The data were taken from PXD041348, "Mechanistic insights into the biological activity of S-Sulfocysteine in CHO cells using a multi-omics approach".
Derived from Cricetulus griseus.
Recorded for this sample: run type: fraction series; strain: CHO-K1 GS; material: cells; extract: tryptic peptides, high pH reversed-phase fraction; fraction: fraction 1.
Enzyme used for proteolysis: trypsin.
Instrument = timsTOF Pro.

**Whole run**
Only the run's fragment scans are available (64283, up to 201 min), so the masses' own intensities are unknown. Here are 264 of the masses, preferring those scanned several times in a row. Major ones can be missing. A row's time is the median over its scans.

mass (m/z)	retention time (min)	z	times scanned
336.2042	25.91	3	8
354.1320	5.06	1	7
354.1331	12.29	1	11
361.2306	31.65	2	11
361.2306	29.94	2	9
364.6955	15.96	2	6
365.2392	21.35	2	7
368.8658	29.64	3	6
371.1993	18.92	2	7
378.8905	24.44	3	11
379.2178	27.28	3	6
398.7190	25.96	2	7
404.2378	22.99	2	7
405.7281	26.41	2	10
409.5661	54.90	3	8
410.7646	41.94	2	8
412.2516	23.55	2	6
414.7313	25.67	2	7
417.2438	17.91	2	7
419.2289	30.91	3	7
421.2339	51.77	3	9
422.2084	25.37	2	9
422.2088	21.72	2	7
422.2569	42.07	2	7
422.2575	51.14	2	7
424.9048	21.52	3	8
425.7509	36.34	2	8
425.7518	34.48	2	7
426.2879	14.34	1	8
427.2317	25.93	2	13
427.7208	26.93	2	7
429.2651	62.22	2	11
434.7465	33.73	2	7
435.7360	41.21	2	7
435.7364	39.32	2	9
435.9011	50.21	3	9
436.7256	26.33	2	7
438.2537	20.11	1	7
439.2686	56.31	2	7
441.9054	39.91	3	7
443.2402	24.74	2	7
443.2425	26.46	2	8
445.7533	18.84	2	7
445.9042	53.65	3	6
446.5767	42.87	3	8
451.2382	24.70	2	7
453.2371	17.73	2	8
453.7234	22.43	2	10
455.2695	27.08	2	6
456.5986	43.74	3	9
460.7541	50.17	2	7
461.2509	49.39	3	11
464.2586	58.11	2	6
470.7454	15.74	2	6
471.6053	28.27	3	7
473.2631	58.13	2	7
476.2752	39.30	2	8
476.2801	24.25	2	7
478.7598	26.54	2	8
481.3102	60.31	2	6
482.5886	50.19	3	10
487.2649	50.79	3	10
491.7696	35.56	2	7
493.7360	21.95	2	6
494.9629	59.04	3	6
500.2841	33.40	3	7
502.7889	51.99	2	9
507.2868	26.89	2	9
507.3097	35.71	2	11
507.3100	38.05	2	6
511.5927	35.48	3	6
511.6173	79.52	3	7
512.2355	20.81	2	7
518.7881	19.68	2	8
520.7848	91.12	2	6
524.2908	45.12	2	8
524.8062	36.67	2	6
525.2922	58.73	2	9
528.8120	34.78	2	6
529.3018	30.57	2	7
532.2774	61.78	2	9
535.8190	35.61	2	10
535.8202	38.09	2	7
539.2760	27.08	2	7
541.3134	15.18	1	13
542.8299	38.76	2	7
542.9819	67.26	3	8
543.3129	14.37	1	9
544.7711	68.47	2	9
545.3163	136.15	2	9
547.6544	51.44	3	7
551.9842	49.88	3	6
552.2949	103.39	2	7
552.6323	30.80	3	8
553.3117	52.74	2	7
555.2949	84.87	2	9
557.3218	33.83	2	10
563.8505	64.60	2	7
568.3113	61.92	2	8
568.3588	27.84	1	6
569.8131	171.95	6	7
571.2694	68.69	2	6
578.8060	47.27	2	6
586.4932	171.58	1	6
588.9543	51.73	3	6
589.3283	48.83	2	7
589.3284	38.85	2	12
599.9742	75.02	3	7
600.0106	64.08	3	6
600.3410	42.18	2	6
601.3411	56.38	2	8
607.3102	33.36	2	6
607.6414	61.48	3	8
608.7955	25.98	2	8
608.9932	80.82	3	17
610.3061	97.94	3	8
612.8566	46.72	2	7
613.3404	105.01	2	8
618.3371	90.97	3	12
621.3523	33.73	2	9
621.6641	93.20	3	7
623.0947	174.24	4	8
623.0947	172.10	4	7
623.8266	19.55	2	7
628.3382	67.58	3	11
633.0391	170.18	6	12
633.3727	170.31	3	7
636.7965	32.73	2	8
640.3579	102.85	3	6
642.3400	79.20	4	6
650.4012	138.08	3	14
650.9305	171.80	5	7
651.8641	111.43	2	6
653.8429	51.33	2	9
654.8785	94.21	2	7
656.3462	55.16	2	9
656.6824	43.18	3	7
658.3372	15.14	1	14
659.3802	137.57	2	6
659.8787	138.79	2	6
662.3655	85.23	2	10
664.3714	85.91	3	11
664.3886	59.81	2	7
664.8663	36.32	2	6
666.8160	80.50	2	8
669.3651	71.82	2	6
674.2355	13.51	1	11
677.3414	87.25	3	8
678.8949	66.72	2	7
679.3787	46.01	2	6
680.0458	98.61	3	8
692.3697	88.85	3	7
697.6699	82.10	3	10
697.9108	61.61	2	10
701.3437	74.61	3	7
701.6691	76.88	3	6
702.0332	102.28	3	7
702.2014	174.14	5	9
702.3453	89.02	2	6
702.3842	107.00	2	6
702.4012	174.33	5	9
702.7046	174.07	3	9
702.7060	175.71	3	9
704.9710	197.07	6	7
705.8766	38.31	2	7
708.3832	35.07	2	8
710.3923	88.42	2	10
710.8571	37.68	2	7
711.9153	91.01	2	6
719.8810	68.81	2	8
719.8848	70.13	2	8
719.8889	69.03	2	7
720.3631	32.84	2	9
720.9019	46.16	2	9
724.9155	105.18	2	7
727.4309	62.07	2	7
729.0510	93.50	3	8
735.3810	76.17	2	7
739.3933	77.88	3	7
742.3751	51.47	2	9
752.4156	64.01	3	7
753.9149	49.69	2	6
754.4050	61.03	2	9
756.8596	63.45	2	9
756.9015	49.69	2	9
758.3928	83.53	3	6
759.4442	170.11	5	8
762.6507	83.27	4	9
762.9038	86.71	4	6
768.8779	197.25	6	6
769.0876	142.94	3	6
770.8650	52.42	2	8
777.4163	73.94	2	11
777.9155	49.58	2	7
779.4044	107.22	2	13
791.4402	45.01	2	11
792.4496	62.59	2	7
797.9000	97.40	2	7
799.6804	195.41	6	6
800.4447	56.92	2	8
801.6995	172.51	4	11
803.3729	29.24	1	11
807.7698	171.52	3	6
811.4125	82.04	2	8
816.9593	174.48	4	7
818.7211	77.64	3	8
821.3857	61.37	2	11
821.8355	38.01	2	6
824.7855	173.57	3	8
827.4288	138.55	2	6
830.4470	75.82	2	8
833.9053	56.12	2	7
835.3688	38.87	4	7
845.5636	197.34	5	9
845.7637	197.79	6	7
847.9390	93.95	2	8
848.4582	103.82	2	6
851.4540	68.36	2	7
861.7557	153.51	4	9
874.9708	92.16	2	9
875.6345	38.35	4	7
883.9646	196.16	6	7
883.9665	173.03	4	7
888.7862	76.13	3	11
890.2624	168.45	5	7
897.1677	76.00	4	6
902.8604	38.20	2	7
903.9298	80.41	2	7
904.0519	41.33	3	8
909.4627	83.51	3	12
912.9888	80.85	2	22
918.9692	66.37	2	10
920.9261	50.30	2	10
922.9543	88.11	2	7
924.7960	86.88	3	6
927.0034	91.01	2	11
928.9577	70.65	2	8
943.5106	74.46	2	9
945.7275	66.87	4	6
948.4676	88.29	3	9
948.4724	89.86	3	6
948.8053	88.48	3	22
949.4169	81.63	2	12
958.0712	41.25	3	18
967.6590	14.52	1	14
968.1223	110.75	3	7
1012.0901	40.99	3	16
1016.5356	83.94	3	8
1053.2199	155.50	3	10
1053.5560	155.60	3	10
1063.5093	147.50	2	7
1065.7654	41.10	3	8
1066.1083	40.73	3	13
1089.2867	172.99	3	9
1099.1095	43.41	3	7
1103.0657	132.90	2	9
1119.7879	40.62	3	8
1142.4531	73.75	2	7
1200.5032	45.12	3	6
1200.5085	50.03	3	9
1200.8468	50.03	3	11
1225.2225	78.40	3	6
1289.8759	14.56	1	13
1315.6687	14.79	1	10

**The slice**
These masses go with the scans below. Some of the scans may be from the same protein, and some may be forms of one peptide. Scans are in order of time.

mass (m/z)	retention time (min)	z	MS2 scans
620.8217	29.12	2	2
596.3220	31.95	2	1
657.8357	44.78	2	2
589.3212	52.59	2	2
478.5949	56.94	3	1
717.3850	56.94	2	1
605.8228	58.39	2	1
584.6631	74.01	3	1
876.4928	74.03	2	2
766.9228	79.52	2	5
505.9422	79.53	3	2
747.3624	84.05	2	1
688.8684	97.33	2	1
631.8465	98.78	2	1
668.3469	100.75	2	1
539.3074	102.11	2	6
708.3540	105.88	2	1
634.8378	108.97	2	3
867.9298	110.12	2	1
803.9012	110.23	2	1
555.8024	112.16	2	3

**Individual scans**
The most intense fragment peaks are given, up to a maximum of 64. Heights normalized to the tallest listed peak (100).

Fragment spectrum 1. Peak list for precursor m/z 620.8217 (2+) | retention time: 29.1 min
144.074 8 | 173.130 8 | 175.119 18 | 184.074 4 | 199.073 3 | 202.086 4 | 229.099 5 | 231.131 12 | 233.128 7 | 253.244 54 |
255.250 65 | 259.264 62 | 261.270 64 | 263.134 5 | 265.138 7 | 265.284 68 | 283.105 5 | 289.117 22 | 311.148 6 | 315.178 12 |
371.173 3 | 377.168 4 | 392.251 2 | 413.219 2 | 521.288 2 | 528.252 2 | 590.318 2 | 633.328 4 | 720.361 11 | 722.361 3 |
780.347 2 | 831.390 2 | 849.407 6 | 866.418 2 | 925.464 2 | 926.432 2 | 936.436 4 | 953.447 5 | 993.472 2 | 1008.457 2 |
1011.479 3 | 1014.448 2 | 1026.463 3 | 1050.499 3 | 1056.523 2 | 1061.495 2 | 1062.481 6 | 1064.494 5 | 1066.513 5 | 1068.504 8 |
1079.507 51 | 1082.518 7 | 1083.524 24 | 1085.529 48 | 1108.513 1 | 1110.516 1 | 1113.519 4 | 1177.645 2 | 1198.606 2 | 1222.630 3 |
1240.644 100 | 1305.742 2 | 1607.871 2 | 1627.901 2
Interpreted peaks:
y1 175.119
y7 633.328
y8 720.361
y9 849.407
b1 392.251
b2 521.288
b5 722.361
b7 866.418
b8 953.447
b9 1066.513
y9-H2O 831.390
b3-H2O 590.318
precursor 1240.644
Likeliest peptide: (tmtpro)-SESGGSGSLR 90%
From: F-BAR domain only protein 2 (Fcho2, A0A8C2M2G0)

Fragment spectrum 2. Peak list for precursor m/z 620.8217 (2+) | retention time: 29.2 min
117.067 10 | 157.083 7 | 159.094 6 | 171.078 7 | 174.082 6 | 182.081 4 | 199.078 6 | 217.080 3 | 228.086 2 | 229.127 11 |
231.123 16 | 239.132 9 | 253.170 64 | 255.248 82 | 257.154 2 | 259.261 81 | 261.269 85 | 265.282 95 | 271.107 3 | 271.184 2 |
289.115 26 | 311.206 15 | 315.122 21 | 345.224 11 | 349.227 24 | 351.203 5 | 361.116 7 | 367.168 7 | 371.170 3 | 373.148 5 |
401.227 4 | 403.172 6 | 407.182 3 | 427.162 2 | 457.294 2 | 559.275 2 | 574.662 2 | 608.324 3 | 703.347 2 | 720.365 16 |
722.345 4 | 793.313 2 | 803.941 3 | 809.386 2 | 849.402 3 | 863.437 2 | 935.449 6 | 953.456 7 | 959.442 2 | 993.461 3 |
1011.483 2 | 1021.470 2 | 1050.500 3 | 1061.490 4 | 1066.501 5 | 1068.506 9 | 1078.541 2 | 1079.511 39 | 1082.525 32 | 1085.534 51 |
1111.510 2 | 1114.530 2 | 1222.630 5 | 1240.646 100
Same precursor as scan 1 and at about the same time. Shared peaks include scan 1's b8, y8 and y9.
Interpreted peaks:
y8 720.365
y9 849.402
b3 608.324
b6 809.386
b8 953.456
y6-NH3 559.275
y8-NH3 703.347
b8-H2O 935.449
precursor 1240.646
Likeliest peptide: (tmtpro)-SESGGSGSLR 90%
From: F-BAR domain only protein 2 (Fcho2, A0A8C2M2G0)

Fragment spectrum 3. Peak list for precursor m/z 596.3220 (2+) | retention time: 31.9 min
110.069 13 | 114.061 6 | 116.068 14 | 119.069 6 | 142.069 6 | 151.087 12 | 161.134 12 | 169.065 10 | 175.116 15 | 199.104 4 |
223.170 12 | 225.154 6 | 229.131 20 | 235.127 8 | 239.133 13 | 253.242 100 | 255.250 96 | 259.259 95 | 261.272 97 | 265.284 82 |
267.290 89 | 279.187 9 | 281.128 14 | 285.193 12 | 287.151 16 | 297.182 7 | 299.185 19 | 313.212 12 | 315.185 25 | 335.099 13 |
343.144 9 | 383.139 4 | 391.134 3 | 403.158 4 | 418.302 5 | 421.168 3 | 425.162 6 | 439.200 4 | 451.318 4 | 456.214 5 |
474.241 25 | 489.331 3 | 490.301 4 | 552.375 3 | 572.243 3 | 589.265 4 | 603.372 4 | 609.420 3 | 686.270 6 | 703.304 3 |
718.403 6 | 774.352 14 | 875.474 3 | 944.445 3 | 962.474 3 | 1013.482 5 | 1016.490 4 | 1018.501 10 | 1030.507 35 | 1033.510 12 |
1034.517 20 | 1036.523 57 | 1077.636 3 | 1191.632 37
Interpreted peaks:
y1 175.116
y4 474.241
y5 589.265
y6 703.304
y7 774.352
b1 418.302
b2 489.331
b3 603.372
b4 718.403
y5-NH3 572.243
y6-NH3 686.270
precursor 1191.632
Likeliest peptide: (tmtpro)-IANDQGNR 70%
From: Endoplasmic reticulum chaperone BiP (HSPA5, G3I8R9) (or a close relative), if the peptide is right

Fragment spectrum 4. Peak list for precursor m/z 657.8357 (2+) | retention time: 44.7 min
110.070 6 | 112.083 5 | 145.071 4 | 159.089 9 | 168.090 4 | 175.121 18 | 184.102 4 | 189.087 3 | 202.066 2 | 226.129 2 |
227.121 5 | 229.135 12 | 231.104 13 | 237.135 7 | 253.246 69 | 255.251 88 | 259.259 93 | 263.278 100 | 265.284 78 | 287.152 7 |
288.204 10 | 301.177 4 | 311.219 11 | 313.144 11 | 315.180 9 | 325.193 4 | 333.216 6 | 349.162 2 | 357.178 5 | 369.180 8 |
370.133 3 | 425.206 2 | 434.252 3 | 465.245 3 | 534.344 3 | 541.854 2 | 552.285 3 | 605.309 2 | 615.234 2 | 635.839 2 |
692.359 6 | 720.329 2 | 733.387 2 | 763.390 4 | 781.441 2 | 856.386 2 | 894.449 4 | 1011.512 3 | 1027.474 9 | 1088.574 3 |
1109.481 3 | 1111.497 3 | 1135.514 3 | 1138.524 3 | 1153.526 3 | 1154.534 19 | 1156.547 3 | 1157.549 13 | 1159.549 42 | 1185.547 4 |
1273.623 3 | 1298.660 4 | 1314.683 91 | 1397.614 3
Interpreted peaks:
y1 175.121
y2 288.204
y6 692.359
y7 763.390
b1 465.245
b2 552.285
b7 1027.474
b3-H2O 605.309
Likeliest peptide: (tmtpro)-C(cam)SASTTDLR 90%
From: F-BAR domain only protein 2 (Fcho2, A0A8C2M2G0)

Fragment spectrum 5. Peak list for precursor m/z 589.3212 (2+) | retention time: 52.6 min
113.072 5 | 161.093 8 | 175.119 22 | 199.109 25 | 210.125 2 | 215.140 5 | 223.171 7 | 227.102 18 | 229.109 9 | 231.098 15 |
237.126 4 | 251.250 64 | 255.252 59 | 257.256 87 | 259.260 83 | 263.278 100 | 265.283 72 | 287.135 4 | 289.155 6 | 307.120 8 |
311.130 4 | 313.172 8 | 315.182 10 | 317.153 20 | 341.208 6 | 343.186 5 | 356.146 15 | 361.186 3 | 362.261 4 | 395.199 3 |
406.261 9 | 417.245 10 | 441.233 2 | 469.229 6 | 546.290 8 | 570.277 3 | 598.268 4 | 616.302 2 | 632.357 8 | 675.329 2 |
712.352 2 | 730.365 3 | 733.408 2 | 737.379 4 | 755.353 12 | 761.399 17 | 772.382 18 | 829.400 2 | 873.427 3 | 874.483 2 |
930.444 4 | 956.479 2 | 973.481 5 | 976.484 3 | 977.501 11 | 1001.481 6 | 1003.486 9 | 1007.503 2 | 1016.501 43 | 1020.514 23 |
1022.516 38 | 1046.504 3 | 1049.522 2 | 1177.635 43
Interpreted peaks:
y1 175.119
y3 417.245
y4 546.290
y5 675.329
y6 772.382
b1 406.261
b3 632.357
b4 761.399
b5 874.483
y2-NH3 287.135
y6-NH3 755.353
a4 733.408
precursor 1177.635
Likeliest peptide: (tmtpro)-TPEEIER 90%
From: Endoplasmic reticulum chaperone BiP (HSPA5, G3I8R9)

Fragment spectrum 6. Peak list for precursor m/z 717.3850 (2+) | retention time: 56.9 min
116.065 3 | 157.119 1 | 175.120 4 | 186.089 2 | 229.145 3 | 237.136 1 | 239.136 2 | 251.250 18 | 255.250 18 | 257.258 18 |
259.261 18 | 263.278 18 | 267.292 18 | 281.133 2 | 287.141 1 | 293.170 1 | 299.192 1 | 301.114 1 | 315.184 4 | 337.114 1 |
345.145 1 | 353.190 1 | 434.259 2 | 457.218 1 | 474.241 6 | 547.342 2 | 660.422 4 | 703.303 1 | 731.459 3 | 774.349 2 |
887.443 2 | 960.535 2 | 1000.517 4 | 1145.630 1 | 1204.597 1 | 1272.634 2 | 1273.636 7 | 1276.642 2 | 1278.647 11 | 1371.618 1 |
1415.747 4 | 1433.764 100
Interpreted peaks:
y1 175.120
y4 474.241
y6 703.303
y7 774.349
y8 887.443
y9 1000.517
b1 434.259
b2 547.342
b3 660.422
b4 731.459
b6 960.535
b8 1145.630
y4-NH3 457.218
precursor 1433.764
Likeliest peptide: (tmtpro)-EIIANDQGNR 90%
From: Endoplasmic reticulum chaperone BiP (HSPA5, G3I8R9) (or a close relative)

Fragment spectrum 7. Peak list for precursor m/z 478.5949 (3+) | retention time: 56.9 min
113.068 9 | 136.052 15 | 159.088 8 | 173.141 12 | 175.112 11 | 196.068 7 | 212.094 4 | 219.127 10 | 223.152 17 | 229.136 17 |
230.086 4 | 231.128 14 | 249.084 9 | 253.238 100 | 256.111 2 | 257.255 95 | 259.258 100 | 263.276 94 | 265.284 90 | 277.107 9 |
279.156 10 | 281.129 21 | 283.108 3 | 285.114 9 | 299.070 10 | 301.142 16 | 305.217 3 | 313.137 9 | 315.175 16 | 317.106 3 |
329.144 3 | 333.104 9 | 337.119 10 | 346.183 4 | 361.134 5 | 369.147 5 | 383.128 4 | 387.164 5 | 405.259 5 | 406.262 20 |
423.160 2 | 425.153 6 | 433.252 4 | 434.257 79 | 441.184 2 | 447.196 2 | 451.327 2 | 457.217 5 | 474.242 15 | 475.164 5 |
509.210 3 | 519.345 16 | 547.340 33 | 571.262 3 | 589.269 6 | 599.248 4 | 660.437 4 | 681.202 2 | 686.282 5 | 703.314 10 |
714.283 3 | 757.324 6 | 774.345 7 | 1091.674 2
The same neutral mass as scan 6, at another charge and at about the same time. The peaks in common include that scan's b1, b2, y4, y6 and y7.
Interpreted peaks:
y3 346.183
y4 474.242
y5 589.269
y6 703.314
y7 774.345
b1 434.257
b2 547.340
y4-NH3 457.217
y5-H2O 571.262
y6-NH3 686.282
y7-NH3 757.324
a1 406.262
a2 519.345
intact tag 305.217
Likeliest peptide: (tmtpro)-EIIANDQGNR 99%
From: Endoplasmic reticulum chaperone BiP (HSPA5, G3I8R9) (or a close relative)

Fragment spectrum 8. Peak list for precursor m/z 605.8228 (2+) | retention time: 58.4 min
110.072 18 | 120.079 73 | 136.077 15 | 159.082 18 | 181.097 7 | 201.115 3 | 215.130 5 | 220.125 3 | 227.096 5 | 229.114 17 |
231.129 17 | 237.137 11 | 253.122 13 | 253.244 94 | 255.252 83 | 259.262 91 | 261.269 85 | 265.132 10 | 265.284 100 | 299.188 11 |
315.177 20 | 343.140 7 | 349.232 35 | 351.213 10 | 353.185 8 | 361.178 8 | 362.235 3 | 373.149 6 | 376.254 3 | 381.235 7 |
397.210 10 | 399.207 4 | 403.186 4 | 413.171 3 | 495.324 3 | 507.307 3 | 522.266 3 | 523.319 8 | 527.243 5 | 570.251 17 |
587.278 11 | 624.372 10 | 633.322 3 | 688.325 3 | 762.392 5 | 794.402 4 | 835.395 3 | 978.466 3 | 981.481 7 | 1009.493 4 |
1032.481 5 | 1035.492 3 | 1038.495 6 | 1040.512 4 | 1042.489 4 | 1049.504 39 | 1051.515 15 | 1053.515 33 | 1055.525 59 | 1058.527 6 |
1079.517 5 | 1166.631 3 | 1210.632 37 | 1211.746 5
Interpreted peaks:
y5 587.278
y6 688.325
y7 835.395
b1 376.254
b2 523.319
b3 624.372
y5-NH3 570.251
a2 495.324
precursor 1210.632
imm(F) 120.079
Likeliest peptide: (tmtpro)-AFTPEGER 50%
From: Endoplasmic reticulum chaperone BiP (HSPA5, G3I8R9), if the peptide is right

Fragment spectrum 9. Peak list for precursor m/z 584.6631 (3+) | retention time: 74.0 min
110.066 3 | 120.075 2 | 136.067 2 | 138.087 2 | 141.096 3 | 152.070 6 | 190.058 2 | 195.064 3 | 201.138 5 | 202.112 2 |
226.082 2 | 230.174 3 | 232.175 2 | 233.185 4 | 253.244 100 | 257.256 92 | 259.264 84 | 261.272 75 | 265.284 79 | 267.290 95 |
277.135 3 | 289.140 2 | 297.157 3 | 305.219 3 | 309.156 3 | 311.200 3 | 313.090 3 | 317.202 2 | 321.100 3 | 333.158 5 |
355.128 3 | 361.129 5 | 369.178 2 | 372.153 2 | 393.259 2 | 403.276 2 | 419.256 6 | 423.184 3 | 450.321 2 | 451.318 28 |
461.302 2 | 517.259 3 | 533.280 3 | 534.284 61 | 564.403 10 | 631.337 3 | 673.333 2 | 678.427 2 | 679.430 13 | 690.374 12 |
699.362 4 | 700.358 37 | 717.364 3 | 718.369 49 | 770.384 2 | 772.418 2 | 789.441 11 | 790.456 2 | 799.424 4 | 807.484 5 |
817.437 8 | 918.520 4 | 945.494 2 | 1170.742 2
Interpreted peaks:
y1 451.318
y2 564.403
y3 679.430
y4 807.484
b1 419.256
b2 534.284
b3 631.337
b4 718.369
b5 817.437
b6 945.494
y4-NH3 790.456
y5-NH3 918.520
b2-NH3 517.259
b4-H2O 700.358
b5-H2O 799.424
a4 690.374
a5 789.441
internal QQD 372.153
Likeliest peptide: (tmtpro)-NDPSVQQDIK(tmtpro) 99%
From: Endoplasmic reticulum chaperone BiP (HSPA5, G3I8R9)

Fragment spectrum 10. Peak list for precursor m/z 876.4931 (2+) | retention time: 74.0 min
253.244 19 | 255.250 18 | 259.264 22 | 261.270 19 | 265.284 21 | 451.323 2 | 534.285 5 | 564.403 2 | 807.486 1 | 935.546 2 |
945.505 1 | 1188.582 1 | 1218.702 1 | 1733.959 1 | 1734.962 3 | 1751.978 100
The same neutral mass as scan 9, in a different charge state and at about the same time. The peaks in common include that scan's b2, b6, y1, y2 and y4.
Interpreted peaks:
y1 451.323
y2 564.403
y4 807.486
y5 935.546
y8 1218.702
b2 534.285
b6 945.505
b8 1188.582
precursor 1751.978
Likeliest peptide: (tmtpro)-NDPSVQQDIK(tmtpro) 90%
From: Endoplasmic reticulum chaperone BiP (HSPA5, G3I8R9)

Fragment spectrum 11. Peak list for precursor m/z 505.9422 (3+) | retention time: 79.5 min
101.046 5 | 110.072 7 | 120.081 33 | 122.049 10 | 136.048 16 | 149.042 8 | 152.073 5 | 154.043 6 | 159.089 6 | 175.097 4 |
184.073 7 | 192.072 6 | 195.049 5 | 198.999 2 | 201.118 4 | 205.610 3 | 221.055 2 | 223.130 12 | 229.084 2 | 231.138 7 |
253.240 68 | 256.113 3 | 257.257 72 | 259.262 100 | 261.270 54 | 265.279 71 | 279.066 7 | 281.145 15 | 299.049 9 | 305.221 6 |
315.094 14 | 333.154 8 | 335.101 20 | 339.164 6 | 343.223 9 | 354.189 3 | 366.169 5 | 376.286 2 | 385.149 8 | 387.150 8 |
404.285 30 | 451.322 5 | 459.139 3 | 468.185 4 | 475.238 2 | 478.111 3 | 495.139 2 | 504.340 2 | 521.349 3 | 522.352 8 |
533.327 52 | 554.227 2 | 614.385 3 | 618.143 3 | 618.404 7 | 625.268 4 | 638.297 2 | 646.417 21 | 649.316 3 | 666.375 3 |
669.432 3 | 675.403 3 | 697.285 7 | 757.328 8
Interpreted peaks: none made
Likeliest peptide: unidentified

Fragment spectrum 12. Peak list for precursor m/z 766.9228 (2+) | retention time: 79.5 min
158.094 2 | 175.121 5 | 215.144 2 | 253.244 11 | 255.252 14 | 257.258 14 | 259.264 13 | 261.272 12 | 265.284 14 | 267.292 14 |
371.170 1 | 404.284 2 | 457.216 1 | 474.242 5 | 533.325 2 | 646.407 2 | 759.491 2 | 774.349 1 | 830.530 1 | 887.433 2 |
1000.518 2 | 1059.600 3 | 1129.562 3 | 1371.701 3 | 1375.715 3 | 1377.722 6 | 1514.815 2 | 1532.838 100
Compared with scan 7, the neutral mass is about 99.07 Da heavier. Recurring here: that scan's y4 and y7. Moved by the same mass: that scan's b1 to 533.325 (b2 here), b2 to 646.407 (b3 here).
Interpreted peaks:
y1 175.121
y4 474.242
y7 774.349
y8 887.433
y9 1000.518
y10 1129.562
b1 404.284
b2 533.325
b3 646.407
b4 759.491
b5 830.530
b7 1059.600
y1-NH3 158.094
y4-NH3 457.216
precursor 1532.838
Likeliest peptide: (tmtpro)-VEIIANDQGNR 90%
From: Endoplasmic reticulum chaperone BiP (HSPA5, G3I8R9) (or a close relative)

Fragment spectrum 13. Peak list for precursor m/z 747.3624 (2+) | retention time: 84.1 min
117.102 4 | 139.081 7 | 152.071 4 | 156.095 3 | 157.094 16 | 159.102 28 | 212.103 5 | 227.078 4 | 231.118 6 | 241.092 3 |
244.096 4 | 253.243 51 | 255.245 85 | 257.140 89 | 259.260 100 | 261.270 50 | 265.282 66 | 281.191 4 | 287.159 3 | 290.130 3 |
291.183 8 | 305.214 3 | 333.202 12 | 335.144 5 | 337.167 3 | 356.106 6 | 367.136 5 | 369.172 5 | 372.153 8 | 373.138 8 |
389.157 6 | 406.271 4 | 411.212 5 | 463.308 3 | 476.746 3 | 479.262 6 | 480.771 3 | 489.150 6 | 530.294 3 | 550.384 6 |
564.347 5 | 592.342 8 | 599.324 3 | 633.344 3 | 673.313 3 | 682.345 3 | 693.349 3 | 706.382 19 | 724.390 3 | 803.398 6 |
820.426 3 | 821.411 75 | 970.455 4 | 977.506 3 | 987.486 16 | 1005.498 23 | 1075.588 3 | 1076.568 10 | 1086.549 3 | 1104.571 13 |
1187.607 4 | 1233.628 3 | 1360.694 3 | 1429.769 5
Interpreted peaks:
y6 673.313
b2 592.342
b3 706.382
b4 821.411
b6 1005.498
b7 1104.571
b9 1360.694
y2-H2O 244.096
y3-H2O 372.153
y3-NH3 373.138
b4-H2O 803.398
b6-H2O 987.486
b7-H2O 1086.549
a2 564.347
a6 977.506
a7 1076.568
intact tag 305.214
Likeliest peptide: (tmtpro)-TWNDPSVQQD 99%
From: Endoplasmic reticulum chaperone BiP (HSPA5, G3I8R9)

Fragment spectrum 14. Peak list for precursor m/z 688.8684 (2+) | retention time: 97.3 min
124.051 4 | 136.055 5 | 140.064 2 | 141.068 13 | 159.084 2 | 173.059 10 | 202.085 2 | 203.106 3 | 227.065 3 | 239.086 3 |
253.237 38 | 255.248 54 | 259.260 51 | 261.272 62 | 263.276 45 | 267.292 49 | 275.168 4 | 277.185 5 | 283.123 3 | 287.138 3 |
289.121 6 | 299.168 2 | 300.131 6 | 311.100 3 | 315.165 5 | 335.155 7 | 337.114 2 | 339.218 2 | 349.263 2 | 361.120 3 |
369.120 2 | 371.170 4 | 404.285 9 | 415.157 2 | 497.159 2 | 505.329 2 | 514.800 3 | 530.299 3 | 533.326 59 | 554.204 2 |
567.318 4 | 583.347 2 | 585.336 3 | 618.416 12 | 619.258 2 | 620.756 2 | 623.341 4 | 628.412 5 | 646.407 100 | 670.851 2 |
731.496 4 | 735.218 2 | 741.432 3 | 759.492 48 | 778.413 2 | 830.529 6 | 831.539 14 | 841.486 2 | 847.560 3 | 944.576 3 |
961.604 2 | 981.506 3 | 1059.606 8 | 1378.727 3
Against scan 12, the neutral mass is about 156.11 Da lighter. Recurring here: that scan's b1, b2, b3, b4, b5 and b7.
Interpreted peaks:
b1 404.285
b2 533.326
b3 646.407
b4 759.492
b5 830.529
b6 944.576
b7 1059.606
y2-NH3 173.059
y3-H2O 300.131
y4-H2O 415.157
a2 505.329
a3 618.416
a4 731.496
Likeliest peptide: (tmtpro)-VEIIANDQGN 99%
From: Endoplasmic reticulum chaperone BiP (HSPA5, G3I8R9) (or a close relative)

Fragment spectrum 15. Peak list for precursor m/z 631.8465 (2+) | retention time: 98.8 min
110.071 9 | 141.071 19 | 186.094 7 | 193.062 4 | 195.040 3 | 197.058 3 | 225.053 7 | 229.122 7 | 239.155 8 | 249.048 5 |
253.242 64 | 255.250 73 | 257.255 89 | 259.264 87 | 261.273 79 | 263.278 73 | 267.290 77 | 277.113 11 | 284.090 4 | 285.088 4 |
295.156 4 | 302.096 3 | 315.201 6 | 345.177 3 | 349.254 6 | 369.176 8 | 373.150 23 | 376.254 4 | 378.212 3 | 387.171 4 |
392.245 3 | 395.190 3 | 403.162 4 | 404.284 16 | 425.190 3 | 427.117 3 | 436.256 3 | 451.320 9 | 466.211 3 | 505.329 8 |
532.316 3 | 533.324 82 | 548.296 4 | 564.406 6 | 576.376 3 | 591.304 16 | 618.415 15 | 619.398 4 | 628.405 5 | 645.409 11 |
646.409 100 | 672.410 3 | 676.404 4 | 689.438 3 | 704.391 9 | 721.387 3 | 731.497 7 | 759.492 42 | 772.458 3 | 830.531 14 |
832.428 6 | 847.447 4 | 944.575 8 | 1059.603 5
Relative to scan 14, this peptide measures about 114.04 Da lighter. Shared peaks include that scan's b1, b2, b3, b4, b5, b6 and b7.
Interpreted peaks:
b1 404.284
b2 533.324
b3 646.409
b4 759.492
b5 830.531
b6 944.575
b7 1059.603
y3-NH3 302.096
b3-H2O 628.405
a2 505.329
a3 618.415
a4 731.497
Likeliest peptide: (tmtpro)-VEIIANDQG 99%
From: Endoplasmic reticulum chaperone BiP (HSPA5, G3I8R9) (or a close relative)

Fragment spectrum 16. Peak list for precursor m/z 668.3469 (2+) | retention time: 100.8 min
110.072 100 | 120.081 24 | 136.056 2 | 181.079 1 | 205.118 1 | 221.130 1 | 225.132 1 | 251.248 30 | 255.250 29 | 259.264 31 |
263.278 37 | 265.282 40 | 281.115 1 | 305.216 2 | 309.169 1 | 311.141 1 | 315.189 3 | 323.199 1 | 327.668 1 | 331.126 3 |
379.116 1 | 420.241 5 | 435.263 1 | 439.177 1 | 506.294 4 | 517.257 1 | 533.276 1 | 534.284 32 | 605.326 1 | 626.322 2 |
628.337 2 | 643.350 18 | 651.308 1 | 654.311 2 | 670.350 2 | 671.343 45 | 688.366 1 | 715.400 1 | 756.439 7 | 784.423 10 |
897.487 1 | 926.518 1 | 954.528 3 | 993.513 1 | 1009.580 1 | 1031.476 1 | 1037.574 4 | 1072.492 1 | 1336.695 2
Interpreted peaks:
y2 281.115
y4 439.177
b1 420.241
b2 534.284
b3 671.343
b4 784.423
b6 954.528
b2-NH3 517.257
b3-NH3 654.311
b7-H2O 1037.574
a2 506.294
a3 643.350
imm(H) 110.072
imm(F) 120.081
intact tag 305.216
Likeliest peptide: (tmtpro)-DNHLLGTFD 99%
From: Endoplasmic reticulum chaperone BiP (HSPA5, G3I8R9)

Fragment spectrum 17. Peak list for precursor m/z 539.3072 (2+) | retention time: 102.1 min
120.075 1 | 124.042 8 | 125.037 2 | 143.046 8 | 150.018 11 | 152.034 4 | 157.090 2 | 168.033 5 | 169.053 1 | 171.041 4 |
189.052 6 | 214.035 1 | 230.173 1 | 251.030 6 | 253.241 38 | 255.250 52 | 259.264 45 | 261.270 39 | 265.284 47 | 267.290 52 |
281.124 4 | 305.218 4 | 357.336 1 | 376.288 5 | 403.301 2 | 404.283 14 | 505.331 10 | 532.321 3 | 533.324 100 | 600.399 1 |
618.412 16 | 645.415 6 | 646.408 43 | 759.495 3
Compared with scan 15, this peptide measures about 185.08 Da lighter. Shared peaks include scan 15's b1, b2, b3 and b4.
Interpreted peaks:
b1 404.283
b2 533.324
b3 646.408
b4 759.495
a1 376.288
a2 505.331
a3 618.412
Likeliest peptide: (tmtpro)-VEIIAND 90%
From: Endoplasmic reticulum chaperone BiP (HSPA5, G3I8R9) (or a close relative)

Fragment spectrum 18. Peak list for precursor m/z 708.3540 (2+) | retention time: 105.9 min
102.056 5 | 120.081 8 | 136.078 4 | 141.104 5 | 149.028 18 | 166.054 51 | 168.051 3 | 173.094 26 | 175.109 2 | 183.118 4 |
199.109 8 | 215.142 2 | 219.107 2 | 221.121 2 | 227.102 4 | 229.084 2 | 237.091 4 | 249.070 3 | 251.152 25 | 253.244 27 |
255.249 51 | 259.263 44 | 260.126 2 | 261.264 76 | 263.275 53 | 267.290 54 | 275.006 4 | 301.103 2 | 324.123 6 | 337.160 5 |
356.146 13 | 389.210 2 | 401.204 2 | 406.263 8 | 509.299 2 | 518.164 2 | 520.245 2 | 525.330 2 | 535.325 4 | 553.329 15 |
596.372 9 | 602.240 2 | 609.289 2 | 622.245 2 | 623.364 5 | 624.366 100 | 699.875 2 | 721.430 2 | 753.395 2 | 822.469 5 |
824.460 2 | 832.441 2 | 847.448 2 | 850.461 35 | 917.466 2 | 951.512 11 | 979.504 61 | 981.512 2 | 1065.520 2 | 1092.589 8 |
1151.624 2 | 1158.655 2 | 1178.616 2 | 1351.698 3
Interpreted peaks:
y1 166.054
y2 237.091
y3 324.123
b1 406.263
b2 553.329
b3 624.366
b4 721.430
b5 850.461
b6 979.504
b7 1092.589
y2-CH4SO 173.094
y3-CH4SO 260.126
b2-H2O 535.325
b5-H2O 832.441
a2 525.330
a3 596.372
a5 822.469
a6 951.512
internal PEE 356.146
internal EISA 401.204
imm(E) 102.056
imm(F) 120.081
Likeliest peptide: (tmtpro)-TFAPEEISAM(ox) 99%
From: Endoplasmic reticulum chaperone BiP (HSPA5, G3I8R9)

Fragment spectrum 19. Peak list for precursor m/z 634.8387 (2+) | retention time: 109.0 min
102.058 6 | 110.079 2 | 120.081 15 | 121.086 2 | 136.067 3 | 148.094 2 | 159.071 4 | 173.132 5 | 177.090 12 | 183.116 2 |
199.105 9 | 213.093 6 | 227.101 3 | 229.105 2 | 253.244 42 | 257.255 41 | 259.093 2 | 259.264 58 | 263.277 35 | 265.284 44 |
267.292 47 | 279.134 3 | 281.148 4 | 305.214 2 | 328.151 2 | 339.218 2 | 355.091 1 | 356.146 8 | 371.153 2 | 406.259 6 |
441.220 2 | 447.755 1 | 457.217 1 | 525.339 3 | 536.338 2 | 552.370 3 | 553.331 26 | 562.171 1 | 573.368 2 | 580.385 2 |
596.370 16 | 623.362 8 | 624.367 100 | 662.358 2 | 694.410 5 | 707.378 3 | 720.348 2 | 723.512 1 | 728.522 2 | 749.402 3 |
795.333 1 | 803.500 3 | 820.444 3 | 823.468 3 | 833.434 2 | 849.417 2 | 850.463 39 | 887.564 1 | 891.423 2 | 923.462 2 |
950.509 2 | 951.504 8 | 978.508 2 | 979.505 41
Against scan 18, the neutral mass is about 147.03 Da lighter. The peaks in common include that scan's b1, b2, b3, b5 and b6.
Interpreted peaks:
b1 406.259
b2 553.331
b3 624.367
b5 850.463
b6 979.505
a2 525.339
a3 596.370
a6 951.504
internal PEE 356.146
imm(F) 120.081
intact tag 305.214
imm(F)+i 121.086
Likeliest peptide: (tmtpro)-TFAPEEISA 95%
From: Endoplasmic reticulum chaperone BiP (HSPA5, G3I8R9)

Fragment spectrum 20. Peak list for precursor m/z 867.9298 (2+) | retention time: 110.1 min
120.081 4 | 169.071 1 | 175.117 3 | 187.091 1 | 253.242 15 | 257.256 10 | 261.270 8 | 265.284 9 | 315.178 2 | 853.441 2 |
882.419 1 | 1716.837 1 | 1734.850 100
Interpreted peaks:
y1 175.117
y7 853.441
b5 882.419
precursor 1734.850
imm(F) 120.081
Likeliest peptide: (tmtpro)-FEGEDFSETLTR 60%
From: Endoplasmic reticulum chaperone BiP (HSPA5, G3I8R9), if the peptide is right

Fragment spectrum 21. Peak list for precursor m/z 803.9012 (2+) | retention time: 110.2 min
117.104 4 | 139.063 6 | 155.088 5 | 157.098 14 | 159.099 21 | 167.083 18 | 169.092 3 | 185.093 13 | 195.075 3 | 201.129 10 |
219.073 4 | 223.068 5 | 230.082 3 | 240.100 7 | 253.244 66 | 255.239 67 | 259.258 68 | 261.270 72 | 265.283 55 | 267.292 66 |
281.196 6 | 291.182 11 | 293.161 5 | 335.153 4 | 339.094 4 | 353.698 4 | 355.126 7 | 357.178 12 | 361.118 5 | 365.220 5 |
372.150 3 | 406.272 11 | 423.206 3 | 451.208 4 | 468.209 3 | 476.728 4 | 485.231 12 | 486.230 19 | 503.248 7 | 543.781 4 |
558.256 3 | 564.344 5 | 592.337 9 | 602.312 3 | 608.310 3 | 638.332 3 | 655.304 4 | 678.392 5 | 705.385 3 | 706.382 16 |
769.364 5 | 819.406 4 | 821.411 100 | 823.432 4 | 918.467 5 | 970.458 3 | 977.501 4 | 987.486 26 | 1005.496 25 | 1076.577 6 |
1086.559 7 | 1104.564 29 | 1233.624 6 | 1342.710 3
Against scan 13, this peptide measures about 113.08 Da heavier. Recurring here: scan 13's b2, b3, b4, b6 and b7.
Interpreted peaks:
y4 503.248
y5 602.312
b2 592.337
b3 706.382
b4 821.411
b5 918.467
b6 1005.496
b7 1104.564
y3-H2O 357.178
y4-H2O 485.231
y7-NH3 769.364
b6-H2O 987.486
b7-H2O 1086.559
a2 564.344
a3 678.392
a6 977.501
internal QQD 372.150
internal PSVQQD 655.304
Likeliest peptide: (tmtpro)-TWNDPSVQQDI 99%
From: Endoplasmic reticulum chaperone BiP (HSPA5, G3I8R9)

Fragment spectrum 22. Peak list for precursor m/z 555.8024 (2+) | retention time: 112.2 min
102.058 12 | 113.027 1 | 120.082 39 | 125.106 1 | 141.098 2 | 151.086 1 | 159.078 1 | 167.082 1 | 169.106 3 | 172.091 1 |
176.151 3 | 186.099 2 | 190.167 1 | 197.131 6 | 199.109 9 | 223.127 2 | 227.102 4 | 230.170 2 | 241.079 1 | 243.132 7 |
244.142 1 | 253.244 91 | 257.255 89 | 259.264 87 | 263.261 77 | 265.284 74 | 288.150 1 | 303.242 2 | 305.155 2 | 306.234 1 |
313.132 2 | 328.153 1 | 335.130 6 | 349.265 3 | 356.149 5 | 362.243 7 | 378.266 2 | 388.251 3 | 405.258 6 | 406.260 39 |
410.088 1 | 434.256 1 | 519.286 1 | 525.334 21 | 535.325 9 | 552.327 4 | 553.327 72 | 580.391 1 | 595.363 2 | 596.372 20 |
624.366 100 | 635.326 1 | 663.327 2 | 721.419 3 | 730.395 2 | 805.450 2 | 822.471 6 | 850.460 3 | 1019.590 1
Relative to scan 19, this peptide measures about 158.07 Da lighter. Recurring here: that scan's b1, b2, b3 and b5.
Interpreted peaks:
b1 406.260
b2 553.327
b3 624.366
b4 721.419
b5 850.460
y2-H2O 243.132
a1 378.266
a2 525.334
a3 596.372
a5 822.471
imm(F) 120.082
Likeliest peptide: (tmtpro)-TFAPEEI 85%
From: Endoplasmic reticulum chaperone BiP (HSPA5, G3I8R9)

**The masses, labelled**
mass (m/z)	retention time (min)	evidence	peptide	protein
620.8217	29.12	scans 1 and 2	(tmtpro)-SESGGSGSLR	Fcho2
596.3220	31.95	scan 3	(tmtpro)-IANDQGNR (uncertain)	HSPA5 (or a close relative), if the peptide is right
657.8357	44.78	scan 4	(tmtpro)-C(cam)SASTTDLR	Fcho2
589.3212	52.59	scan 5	(tmtpro)-TPEEIER	HSPA5
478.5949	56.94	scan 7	(tmtpro)-EIIANDQGNR	HSPA5 (or a close relative)
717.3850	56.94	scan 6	(tmtpro)-EIIANDQGNR	HSPA5 (or a close relative)
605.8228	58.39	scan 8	(tmtpro)-AFTPEGER (uncertain)	HSPA5, if the peptide is right
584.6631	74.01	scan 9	(tmtpro)-NDPSVQQDIK(tmtpro)	HSPA5
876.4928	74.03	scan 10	(tmtpro)-NDPSVQQDIK(tmtpro)	HSPA5
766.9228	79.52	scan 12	(tmtpro)-VEIIANDQGNR	HSPA5 (or a close relative)
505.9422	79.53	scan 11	not assigned	-
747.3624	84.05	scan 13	(tmtpro)-TWNDPSVQQD	HSPA5
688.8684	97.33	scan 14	(tmtpro)-VEIIANDQGN	HSPA5 (or a close relative)
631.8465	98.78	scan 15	(tmtpro)-VEIIANDQG	HSPA5 (or a close relative)
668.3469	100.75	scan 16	(tmtpro)-DNHLLGTFD	HSPA5
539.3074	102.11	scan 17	(tmtpro)-VEIIAND	HSPA5 (or a close relative)
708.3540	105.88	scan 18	(tmtpro)-TFAPEEISAM(ox)	HSPA5
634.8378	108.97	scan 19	(tmtpro)-TFAPEEISA	HSPA5
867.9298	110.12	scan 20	(tmtpro)-FEGEDFSETLTR (uncertain)	HSPA5, if the peptide is right
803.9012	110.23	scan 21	(tmtpro)-TWNDPSVQQDI	HSPA5
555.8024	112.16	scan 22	(tmtpro)-TFAPEEI	HSPA5

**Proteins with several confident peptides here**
- Scans 1, 2 and 4: 2 peptides of F-BAR domain only protein 2 (Fcho2, A0A8C2M2G0). These scans cover residues 680-688 and 746-755 of its 811 residues.
- Scans 5, 6, 7, 9, 10, 12, 13, 14, 15, 16, 17, 18, 19, 21 and 22: 13 peptides of Endoplasmic reticulum chaperone BiP (HSPA5, G3I8R9). These scans cover residues 50-60, 102-113, 139-148, 475-483 and 534-540 of its 654 residues. 5 of the peptides could also come from a close relative. Scans 3, 8 and 20 may belong here too.